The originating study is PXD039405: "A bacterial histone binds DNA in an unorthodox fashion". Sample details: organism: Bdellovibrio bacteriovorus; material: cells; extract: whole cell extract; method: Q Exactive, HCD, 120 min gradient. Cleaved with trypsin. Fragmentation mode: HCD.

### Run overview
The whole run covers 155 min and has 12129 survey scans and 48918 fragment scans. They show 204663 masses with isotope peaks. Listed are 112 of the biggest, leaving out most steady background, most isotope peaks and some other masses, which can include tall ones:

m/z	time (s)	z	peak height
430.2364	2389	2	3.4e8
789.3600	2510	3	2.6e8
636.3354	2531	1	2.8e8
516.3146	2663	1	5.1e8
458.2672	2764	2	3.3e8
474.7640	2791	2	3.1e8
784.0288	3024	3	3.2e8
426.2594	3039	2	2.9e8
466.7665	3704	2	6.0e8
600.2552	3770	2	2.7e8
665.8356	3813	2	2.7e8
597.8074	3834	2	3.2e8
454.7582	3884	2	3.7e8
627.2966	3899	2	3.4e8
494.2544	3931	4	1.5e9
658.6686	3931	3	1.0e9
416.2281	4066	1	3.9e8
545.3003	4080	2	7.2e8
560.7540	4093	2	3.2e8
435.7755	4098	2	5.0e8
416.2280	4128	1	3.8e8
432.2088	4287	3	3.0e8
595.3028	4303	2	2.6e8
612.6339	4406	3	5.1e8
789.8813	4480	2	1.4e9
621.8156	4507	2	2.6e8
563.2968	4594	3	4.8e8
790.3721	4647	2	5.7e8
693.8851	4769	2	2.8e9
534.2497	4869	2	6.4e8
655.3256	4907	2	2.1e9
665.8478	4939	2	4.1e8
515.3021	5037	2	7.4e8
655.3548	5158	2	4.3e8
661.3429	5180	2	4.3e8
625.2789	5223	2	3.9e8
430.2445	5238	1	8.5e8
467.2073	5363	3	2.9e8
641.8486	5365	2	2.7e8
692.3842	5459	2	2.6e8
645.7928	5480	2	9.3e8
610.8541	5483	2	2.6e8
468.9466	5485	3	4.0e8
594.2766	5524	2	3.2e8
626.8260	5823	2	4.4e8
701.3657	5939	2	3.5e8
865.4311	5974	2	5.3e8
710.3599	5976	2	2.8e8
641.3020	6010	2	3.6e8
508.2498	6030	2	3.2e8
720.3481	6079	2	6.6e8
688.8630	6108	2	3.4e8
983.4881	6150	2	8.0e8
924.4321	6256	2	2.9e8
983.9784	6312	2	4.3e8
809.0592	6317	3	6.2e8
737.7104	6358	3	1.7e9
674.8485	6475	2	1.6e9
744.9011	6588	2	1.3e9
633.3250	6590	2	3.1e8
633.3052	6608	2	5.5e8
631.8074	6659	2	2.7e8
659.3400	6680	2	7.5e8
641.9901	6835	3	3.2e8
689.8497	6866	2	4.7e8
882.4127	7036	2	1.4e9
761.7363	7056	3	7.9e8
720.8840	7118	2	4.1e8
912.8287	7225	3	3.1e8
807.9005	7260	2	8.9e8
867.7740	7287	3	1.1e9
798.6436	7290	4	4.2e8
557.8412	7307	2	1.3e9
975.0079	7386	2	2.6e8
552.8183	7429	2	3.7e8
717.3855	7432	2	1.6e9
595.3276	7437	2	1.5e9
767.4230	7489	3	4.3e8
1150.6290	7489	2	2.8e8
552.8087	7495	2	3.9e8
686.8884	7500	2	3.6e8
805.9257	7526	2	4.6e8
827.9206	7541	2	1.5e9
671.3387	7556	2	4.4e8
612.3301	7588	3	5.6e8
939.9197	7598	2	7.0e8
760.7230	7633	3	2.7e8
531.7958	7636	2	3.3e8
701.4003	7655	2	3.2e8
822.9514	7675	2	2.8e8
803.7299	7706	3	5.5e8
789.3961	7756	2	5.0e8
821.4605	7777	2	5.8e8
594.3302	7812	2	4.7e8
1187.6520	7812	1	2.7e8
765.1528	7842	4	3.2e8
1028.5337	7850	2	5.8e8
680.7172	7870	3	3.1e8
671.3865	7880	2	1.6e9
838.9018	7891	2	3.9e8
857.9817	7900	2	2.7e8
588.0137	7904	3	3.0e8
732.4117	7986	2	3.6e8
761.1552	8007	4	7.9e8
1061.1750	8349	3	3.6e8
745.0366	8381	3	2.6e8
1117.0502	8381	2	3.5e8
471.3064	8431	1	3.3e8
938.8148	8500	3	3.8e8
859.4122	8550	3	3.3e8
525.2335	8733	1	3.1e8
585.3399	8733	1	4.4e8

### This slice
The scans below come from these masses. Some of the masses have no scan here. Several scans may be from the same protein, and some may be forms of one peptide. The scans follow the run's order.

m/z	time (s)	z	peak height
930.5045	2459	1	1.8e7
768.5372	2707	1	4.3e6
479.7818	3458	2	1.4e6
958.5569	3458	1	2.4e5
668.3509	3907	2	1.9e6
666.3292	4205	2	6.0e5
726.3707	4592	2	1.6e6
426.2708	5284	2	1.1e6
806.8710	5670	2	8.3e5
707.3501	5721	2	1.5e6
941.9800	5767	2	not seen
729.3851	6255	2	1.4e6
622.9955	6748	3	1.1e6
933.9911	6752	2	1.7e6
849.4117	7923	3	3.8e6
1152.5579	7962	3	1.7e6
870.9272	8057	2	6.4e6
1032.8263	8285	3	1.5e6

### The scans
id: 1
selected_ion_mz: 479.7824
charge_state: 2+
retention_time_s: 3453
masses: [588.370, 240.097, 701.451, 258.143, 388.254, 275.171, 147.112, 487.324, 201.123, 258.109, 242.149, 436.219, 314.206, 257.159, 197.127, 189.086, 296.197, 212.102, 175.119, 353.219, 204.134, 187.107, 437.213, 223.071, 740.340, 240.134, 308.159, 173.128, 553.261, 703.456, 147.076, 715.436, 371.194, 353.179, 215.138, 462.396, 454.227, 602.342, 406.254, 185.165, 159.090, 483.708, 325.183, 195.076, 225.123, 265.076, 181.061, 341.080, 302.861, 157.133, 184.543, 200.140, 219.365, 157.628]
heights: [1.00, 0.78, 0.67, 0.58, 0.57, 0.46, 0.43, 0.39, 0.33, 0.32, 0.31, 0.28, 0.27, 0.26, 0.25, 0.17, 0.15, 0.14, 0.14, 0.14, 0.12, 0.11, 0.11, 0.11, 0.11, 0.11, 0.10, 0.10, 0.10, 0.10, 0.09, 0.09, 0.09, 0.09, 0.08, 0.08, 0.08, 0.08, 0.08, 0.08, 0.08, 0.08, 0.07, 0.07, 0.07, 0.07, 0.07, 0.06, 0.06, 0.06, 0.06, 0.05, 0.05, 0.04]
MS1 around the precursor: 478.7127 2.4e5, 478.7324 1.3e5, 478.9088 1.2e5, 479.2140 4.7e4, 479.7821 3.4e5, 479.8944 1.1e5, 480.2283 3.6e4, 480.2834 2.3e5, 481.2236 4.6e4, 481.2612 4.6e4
Annotation: 147.112: y1; 173.128: int TV-CO; 197.127: int IT-H2O; 201.123: int TV; 215.138: int IT; 240.097: b2-H2O; 242.149: int QI; 257.159: y2-H2O; 258.109: b2; 258.143: y2-NH3; 275.171: y2; 296.197: int ITV-H2O; 314.206: int ITV; 353.179: b3-H2O; 371.194: b3; 388.254: y3; 406.254: y7-H2O++; 454.227: b4-H2O; 487.324: y4; 588.370: y5; 701.451: y6
Proposed peptide: EQITVIQK
Reliability: high
Other contenders: -
Protein: Acriflavin resistance protein (acrD, Q6MP63)

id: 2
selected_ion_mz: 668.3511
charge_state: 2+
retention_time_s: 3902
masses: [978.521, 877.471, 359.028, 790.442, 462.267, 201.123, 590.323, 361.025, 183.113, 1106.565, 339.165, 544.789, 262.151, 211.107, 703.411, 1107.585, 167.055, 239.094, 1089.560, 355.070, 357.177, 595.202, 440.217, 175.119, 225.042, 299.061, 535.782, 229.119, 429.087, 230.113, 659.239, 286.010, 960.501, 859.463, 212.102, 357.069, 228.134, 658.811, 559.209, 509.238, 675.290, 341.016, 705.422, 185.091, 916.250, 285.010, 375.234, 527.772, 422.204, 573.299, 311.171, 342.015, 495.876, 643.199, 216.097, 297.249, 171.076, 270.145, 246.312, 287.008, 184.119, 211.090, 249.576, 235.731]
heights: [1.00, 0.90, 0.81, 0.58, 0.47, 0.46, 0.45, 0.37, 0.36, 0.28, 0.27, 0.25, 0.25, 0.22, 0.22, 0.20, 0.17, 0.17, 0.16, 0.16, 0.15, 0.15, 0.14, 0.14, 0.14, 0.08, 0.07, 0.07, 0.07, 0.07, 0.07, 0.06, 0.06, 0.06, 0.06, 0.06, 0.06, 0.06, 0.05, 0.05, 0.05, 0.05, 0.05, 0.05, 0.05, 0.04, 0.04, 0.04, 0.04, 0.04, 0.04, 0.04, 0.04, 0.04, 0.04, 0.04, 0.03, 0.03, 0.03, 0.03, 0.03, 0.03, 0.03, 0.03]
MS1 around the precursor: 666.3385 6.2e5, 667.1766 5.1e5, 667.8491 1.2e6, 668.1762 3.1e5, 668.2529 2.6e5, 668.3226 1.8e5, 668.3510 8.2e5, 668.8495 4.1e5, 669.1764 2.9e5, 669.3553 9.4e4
Annotation: 175.119: y1; 201.123: a2; 211.107: b2-H2O; 212.102: int QT-H2O; 216.097: int QS; 228.134: int VQ; 229.119: b2; 230.113: int QT; 262.151: y2; 339.165: b3-H2O; 357.177: b3; 375.234: y3; 440.217: b4-H2O; 462.267: y4; 544.789: y10-H2O++; 573.299: y5-NH3; 590.323: y5; 703.411: y6; 790.442: y7; 859.463: y8-H2O; 877.471: y8; 960.501: y9-H2O; 978.521: y9; 1089.560: y10-NH3
Proposed peptide: EVQTSSLQSISR with an M+1 precursor
Reliability: high
Other contenders: -
Protein: Acriflavin resistance protein (acrD, Q6MP63)

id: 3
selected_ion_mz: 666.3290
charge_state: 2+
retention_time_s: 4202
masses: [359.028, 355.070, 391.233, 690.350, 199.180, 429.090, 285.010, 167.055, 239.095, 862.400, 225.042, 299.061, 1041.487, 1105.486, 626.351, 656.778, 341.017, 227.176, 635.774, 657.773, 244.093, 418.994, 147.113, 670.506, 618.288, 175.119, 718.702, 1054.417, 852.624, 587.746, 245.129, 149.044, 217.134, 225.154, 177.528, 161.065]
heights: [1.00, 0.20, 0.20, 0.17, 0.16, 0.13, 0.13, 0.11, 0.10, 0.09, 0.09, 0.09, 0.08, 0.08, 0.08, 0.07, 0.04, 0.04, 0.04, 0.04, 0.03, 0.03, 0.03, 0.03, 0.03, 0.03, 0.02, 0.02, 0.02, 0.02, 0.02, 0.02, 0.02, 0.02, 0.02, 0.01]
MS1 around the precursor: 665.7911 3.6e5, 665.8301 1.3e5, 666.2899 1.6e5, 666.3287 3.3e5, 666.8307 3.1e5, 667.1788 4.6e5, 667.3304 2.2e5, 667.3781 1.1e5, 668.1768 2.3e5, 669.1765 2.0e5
Annotation: 147.113: y1; 199.180: a2; 227.176: b2; 626.351: y6-CH4SO; 690.350: y6; 862.400: y8; 1041.487: y10-CH4SO; 1105.486: y10
Proposed peptide: LLDQGDPM[Oxidation]GEIK
Reliability: fairly high
Other contenders: -
Protein: Acriflavin resistance protein (acrD, Q6MP63)

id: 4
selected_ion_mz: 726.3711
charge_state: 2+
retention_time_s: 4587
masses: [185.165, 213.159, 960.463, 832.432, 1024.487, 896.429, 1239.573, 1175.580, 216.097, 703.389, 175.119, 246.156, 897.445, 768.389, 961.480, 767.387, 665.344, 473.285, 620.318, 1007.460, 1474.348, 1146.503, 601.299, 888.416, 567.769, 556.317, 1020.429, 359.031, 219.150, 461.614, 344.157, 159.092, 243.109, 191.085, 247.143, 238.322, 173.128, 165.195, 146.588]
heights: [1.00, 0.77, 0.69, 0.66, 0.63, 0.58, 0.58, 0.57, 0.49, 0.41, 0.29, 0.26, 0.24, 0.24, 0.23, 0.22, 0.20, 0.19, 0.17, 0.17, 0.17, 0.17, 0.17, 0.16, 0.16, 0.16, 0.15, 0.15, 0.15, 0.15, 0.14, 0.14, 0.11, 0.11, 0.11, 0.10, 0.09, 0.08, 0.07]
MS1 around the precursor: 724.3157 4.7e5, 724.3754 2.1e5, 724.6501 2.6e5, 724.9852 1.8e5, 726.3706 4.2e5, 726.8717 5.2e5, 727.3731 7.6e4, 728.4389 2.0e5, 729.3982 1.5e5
Annotation: 175.119: y1; 185.165: a2; 213.159: b2; 216.097: int SQ; 246.156: y2; 344.157: int SQQ; 473.285: y4; 556.317: y5-CH4SO; 567.769: y9-H2O++; 620.318: y5; 703.389: y6-CH4SO; 767.387: y6; 832.432: y7-CH4SO; 896.429: y7; 1007.460: y8-NH3; 1024.487: y8; 1175.580: y10-CH4SO; 1239.573: y10
Proposed peptide: VLSQQEFM[Oxidation]QVAR
Reliability: high
Other contenders: -
Protein: Acriflavin resistance protein (acrD, Q6MP63)

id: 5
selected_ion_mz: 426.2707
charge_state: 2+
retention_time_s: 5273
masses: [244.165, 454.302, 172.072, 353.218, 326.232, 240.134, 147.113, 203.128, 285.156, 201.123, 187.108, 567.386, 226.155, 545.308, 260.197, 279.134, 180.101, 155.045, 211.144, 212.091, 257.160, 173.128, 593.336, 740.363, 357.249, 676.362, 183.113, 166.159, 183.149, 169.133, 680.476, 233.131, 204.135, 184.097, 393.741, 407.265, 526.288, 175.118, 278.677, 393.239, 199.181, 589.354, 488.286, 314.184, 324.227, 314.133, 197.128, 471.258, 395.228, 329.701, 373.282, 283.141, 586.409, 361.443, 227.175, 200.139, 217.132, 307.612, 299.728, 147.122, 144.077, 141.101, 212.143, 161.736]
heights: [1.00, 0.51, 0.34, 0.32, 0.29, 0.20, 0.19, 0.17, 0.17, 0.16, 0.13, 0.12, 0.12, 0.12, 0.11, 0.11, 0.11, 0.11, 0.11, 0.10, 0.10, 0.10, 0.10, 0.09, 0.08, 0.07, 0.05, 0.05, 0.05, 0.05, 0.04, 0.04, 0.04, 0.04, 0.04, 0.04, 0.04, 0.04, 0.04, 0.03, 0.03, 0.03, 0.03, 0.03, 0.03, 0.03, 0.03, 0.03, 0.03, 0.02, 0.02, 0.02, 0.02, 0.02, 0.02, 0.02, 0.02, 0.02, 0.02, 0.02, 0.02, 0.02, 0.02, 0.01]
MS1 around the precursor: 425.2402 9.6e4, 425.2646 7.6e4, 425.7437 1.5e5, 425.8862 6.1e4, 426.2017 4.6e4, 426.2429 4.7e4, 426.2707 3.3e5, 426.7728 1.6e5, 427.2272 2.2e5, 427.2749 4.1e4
Annotation: 144.077: a2; 147.113: y1; 155.045: b2-NH3; 172.072: b2; 183.149: int IP-CO; 199.181: int LI-CO; 211.144: int IP; 226.155: y2-H2O; 227.175: int LI; 244.165: y2; 257.160: a3; 285.156: b3; 324.227: int LIP; 357.249: y3; 454.302: y4; 567.386: y5; 680.476: y6
Proposed peptide: GNLIPLPK
Reliability: high
Other contenders: -
Protein: Acriflavin resistance protein (acrD, Q6MP63)

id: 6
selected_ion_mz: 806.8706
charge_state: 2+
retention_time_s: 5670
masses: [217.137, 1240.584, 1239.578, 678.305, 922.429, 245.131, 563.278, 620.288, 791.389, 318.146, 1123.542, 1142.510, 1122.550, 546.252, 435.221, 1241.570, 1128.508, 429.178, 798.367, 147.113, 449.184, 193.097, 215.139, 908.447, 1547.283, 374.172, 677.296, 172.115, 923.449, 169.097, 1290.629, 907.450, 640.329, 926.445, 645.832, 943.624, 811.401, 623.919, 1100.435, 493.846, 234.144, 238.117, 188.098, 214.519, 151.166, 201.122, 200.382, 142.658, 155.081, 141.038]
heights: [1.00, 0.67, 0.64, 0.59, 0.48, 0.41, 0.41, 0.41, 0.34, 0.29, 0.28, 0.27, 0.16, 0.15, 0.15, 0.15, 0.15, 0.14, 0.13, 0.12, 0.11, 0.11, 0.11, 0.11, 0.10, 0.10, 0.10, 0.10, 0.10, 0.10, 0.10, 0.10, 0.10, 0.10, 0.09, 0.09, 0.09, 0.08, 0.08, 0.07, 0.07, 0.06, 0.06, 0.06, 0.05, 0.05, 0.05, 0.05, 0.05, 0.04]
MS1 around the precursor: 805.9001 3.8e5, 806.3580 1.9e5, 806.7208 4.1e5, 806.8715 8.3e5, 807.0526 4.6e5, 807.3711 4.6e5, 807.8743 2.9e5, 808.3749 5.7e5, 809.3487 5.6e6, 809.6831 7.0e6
Annotation: 147.113: y1; 155.081: int PG; 217.137: a2; 234.144: y2; 245.131: b2; 318.146: int PGY; 374.172: b3; 435.221: y5; 449.184: int PGYM; 546.252: y6-NH3; 563.278: y6; 620.288: y12++; 677.296: int PGYMID; 678.305: y7; 791.389: y8; 922.429: y9; 1142.510: y11; 1239.578: y12; 1240.584: y12 13C
Proposed peptide: MLEPGYMIDQGGSSK
Reliability: high
Other contenders: -
Protein: Acriflavin resistance protein (acrD, Q6MP63)

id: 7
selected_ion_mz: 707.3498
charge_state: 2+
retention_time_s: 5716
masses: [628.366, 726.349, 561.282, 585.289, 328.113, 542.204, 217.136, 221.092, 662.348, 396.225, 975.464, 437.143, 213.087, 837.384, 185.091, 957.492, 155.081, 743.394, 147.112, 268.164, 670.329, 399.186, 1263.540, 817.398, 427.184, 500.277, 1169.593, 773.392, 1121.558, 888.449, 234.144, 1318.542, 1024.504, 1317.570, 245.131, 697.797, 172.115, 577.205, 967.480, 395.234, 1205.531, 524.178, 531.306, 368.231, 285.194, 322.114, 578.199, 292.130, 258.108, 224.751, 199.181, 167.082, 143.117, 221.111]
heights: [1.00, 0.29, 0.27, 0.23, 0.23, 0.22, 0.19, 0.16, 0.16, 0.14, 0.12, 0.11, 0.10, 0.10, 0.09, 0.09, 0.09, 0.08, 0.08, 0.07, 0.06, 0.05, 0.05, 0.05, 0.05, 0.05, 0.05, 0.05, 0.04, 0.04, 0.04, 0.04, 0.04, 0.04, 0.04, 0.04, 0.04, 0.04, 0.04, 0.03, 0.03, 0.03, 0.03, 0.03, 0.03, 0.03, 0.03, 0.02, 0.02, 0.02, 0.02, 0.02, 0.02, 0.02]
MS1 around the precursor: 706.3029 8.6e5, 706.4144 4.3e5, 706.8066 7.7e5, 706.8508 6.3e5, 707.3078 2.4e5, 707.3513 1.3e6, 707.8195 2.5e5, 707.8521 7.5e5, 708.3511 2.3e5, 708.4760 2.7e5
Annotation: 147.112: y1; 217.136: a2; 234.144: y2; 245.131: b2; 328.113: int PDD; 427.184: int PDDV; 531.306: y5; 542.204: int PDDVD; 585.289: y11++; 628.366: y6; 743.394: y7; 957.492: y9
Proposed peptide: MLPDDVDPPSISK
Reliability: high
Other contenders: -
Protein: Acriflavin resistance protein (acrD, Q6MP63)

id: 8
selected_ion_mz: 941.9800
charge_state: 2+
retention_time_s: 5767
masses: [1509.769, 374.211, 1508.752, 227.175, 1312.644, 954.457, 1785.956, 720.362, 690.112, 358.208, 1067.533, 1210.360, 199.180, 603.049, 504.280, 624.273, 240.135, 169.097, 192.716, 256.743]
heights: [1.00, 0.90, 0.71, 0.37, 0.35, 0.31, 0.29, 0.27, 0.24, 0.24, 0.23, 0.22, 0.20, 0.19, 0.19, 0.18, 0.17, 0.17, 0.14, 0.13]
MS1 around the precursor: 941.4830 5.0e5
Annotation: 199.180: a2; 227.175: b2; 358.208: y3-H2O; 374.211: b3; 504.280: y4; 720.362: y6; 954.457: y8; 1067.533: y9; 1312.644: y12; 1508.752: y14
Proposed peptide: LIM[Oxidation]PVGTSLAYTDQQTK with an M+1 precursor
Reliability: fairly high
Other contenders: -
Protein: Acriflavin resistance protein (acrD, Q6MP63)

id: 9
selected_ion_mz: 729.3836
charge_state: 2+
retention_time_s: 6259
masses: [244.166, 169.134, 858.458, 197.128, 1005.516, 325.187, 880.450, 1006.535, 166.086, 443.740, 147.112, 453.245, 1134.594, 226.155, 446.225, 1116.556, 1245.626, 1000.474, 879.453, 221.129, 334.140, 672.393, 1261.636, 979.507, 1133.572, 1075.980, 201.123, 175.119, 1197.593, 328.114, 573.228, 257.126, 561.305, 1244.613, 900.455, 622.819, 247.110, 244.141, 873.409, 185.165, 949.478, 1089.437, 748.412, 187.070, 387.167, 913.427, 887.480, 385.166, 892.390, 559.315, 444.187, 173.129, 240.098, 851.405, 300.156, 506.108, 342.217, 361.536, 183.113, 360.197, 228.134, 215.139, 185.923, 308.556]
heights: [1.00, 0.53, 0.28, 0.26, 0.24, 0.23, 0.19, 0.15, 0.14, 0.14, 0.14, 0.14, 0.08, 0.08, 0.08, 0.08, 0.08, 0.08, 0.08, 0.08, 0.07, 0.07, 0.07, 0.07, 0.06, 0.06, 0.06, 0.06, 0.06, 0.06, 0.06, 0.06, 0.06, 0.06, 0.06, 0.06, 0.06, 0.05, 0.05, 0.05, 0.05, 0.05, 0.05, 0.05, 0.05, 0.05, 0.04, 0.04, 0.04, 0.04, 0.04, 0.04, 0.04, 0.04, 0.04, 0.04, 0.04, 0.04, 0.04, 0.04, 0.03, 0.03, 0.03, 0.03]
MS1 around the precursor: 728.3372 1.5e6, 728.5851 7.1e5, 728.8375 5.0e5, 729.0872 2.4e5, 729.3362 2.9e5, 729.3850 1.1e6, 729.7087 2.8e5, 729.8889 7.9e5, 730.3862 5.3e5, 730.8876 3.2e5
Annotation: 147.112: y1; 169.134: a2; 173.129: int LS-CO; 183.113: int LS-H2O; 187.070: int GE; 197.128: b2; 201.123: int LS; 226.155: y2-H2O; 228.134: int VQ; 244.166: y2; 257.126: int QQ; 300.156: int GEL; 325.187: b3; 334.140: int FGE; 446.225: y4; 453.245: b4; 672.393: y6; 858.458: y8; 1005.516: y9; 1116.556: y10-NH3; 1244.613: y11-NH3; 1245.626: y11-NH3 13C; 1261.636: y11
Proposed peptide: PVQQFGELLSDPK
Reliability: high
Other contenders: -
Protein: Phosphatidic acid phosphatase type 2/haloperoxidase domain-containing protein (Bd3703, Q6MH55)

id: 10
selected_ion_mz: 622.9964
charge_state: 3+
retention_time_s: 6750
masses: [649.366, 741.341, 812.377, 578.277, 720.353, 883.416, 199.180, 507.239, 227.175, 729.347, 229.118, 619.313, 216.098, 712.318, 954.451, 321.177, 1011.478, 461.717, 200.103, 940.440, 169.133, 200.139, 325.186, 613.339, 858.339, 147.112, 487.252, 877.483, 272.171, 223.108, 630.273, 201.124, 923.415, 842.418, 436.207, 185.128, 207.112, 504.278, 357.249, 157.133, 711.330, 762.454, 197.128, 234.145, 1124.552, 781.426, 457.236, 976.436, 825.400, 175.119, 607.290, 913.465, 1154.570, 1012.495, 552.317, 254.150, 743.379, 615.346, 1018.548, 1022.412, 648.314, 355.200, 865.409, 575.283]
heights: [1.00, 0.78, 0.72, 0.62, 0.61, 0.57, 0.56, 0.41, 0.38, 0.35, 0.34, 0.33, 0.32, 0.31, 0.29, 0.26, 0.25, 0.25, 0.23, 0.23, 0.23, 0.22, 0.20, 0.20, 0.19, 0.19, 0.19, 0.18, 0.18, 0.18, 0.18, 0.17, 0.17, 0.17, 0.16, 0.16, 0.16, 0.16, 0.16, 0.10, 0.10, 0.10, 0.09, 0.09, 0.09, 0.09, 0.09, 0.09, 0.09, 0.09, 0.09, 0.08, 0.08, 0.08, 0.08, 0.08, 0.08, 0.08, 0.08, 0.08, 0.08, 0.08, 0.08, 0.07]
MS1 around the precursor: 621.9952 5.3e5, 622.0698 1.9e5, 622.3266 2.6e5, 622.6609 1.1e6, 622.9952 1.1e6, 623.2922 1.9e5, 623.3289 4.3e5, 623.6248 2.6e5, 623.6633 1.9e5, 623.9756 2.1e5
Annotation: 147.112: y1; 199.180: a2; 227.175: b2; 254.150: int PVG; 355.200: int PVGT; 487.252: y4-NH3; 504.278: y4; 648.314: y12-NH3++; 720.353: y6; 781.426: b8-H2O; 865.409: y7-H2O; 883.416: y7; 954.451: y8; 1154.570: y10
Proposed peptide: LIMPVGTSLAYTDQQTK with an M+1 precursor
Reliability: high
Other contenders: -
Protein: Acriflavin resistance protein (acrD, Q6MP63)

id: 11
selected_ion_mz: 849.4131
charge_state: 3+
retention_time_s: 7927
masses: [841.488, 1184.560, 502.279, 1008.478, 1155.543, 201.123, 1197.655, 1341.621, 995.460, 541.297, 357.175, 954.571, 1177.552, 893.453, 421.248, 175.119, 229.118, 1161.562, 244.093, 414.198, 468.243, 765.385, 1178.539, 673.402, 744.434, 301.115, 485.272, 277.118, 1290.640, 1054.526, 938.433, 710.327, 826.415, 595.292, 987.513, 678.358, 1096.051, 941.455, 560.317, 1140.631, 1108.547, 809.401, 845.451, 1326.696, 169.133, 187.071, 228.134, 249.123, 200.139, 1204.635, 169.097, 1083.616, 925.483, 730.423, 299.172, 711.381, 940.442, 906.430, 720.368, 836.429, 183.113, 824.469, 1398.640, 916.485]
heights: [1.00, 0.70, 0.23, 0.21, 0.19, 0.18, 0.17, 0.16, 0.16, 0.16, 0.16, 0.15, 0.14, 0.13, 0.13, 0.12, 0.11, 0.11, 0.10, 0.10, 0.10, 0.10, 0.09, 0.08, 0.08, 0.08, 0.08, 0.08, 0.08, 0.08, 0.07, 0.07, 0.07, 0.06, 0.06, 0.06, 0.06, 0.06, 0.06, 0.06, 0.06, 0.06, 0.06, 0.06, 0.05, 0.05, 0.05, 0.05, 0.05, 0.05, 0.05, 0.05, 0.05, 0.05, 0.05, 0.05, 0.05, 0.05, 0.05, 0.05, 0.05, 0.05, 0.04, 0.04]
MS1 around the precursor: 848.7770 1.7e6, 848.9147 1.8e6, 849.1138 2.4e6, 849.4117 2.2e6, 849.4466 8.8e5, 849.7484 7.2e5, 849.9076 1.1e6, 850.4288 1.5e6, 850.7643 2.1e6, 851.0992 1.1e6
Annotation: 175.119: y1; 502.279: y4; 720.368: b6; 906.430: b8; 938.433: y8; 995.460: y9; 1108.547: y10; 1177.552: b11; 1290.640: b12
Proposed peptide: DRFTTVEGVGDIFLGGYTDPVMR with an M+1 precursor
Reliability: fairly high
Other contenders: -
Protein: Acriflavin resistance protein (acrD, Q6MP63)

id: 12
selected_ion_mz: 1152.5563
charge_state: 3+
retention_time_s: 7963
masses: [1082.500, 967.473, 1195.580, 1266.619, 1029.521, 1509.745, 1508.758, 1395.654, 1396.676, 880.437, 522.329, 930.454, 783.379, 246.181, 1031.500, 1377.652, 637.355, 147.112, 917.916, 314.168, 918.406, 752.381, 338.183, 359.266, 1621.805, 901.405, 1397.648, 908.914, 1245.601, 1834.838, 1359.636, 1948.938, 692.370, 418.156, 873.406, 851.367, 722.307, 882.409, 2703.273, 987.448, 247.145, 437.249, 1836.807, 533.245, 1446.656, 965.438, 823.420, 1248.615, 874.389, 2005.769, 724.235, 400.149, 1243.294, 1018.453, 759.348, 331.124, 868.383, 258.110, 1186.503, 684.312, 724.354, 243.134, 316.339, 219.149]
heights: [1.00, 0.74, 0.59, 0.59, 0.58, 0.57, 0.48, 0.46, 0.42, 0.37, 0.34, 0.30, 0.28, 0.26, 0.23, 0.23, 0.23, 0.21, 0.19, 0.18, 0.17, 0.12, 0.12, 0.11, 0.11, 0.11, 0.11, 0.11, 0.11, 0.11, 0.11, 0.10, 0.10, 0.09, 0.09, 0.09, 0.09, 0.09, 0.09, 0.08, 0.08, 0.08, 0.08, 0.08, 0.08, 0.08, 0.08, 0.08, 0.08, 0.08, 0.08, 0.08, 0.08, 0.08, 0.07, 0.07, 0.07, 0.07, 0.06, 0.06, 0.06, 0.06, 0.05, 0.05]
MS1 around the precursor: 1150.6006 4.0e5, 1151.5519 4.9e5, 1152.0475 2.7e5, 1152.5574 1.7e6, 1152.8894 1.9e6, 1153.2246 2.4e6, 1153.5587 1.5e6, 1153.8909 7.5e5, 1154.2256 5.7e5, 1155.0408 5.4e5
Annotation: none made
Proposed peptide: none found

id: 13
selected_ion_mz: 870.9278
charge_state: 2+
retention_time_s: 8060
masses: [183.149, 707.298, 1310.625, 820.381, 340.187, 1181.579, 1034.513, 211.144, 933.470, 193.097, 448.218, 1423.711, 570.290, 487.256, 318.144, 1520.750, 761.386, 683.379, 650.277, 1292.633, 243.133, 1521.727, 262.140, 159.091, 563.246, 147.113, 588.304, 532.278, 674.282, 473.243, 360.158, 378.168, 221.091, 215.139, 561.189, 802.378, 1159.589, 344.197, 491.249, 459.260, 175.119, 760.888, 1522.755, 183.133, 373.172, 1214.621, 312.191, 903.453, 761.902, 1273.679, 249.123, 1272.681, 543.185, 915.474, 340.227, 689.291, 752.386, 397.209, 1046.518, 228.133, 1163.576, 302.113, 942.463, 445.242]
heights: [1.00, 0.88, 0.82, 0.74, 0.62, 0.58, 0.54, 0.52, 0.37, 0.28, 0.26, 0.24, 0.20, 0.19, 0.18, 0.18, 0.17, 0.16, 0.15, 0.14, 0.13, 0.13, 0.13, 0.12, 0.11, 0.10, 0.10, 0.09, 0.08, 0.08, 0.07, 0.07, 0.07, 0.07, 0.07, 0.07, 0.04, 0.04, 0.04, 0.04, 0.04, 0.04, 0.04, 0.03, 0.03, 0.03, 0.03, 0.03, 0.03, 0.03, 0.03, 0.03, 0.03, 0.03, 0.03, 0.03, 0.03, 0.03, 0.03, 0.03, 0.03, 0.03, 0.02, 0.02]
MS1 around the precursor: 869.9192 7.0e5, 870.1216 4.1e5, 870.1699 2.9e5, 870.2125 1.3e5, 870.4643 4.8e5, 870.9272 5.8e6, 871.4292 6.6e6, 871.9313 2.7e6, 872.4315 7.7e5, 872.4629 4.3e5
Annotation: 147.113: y1; 159.091: W immonium; 183.149: int PI-CO; 193.097: a2; 211.144: int PI; 215.139: int TI; 221.091: b2; 243.133: int IE; 249.123: int FT; 262.140: y2; 302.113: int DW; 318.144: b3; 340.187: int PIE; 373.172: int LGSD; 378.168: int EFT; 448.218: y3; 487.256: int PIEF; 491.249: int IEFT; 563.246: y4; 588.304: int PIEFT; 650.277: y5; 689.291: y6-H2O; 707.298: y6; 760.888: y13++; 802.378: y7-H2O; 820.381: y7; 903.453: b8-H2O; 933.470: y8; 1034.513: y9; 1163.576: y10-H2O; 1181.579: y10; 1310.625: y11; 1423.711: y12; 1520.750: y13
Proposed peptide: GYPIEFTILGSDWDK
Reliability: fairly high
Other contenders: -
Protein: Acriflavin resistance protein (acrD, Q6MP63)

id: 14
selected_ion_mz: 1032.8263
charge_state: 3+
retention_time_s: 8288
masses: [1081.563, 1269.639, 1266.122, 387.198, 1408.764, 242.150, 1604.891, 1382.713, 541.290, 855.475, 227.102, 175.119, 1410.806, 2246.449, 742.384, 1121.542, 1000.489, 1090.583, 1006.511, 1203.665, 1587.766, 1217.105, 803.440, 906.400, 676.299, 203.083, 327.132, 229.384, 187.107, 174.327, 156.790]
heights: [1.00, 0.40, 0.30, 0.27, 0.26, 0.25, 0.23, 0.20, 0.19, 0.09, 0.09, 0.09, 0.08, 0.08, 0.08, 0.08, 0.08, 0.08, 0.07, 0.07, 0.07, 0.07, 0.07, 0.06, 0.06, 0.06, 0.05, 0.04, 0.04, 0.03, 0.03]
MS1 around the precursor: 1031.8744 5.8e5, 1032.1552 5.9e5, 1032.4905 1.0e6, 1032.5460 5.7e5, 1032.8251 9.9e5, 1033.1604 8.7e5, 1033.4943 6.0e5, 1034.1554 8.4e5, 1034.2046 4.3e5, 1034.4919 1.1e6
Annotation: 175.119: y1; 203.083: b2; 227.102: int PE; 242.150: int IQ; 387.198: y3; 541.290: y9++; 676.299: b7; 742.384: y6; 855.475: y7; 906.400: b9; 1081.563: y9; 1269.639: y11; 1382.713: y12
Proposed peptide: AMTDSGLMVDVDSNYLLGMPEIQVQPDR with an M+2 precursor
Reliability: fairly high
Other contenders: -
Protein: Acriflavin resistance protein (acrD, Q6MP63)

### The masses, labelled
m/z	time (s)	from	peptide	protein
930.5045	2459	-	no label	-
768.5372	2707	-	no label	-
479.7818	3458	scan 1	EQITVIQK	acrD
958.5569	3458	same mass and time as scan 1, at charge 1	EQITVIQK	acrD
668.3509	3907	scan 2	EVQTSSLQSISR with an M+1 precursor	acrD
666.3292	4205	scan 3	LLDQGDPM[Oxidation]GEIK	acrD
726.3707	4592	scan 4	VLSQQEFM[Oxidation]QVAR	acrD
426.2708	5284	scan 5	GNLIPLPK	acrD
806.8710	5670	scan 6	MLEPGYMIDQGGSSK	acrD
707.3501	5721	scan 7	MLPDDVDPPSISK	acrD
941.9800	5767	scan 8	LIM[Oxidation]PVGTSLAYTDQQTK with an M+1 precursor	acrD
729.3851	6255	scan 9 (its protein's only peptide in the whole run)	PVQQFGELLSDPK	Phosphatidic acid phosphatase type 2/haloperoxidase domain-containing protein (Q6MH55) (rests on one peptide)
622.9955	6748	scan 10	LIMPVGTSLAYTDQQTK with an M+1 precursor	acrD
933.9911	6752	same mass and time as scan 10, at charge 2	LIMPVGTSLAYTDQQTK with an M+1 precursor	acrD
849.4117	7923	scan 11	DRFTTVEGVGDIFLGGYTDPVMR with an M+1 precursor	acrD
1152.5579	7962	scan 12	no label	-
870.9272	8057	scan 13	GYPIEFTILGSDWDK	acrD
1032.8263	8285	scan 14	AMTDSGLMVDVDSNYLLGMPEIQVQPDR with an M+2 precursor	acrD

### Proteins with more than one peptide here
- Scans 1, 2, 3, 4, 5, 6, 7, 8, 10, 11, 13 and 14: 11 peptides of Acriflavin resistance protein (acrD, Q6MP63). These scans cover residues 118-130, 163-185, 308-315, 569-585, 638-649, 675-689, 700-727, 769-780, 789-796, 800-811 and 844-858 of its 1050 residues.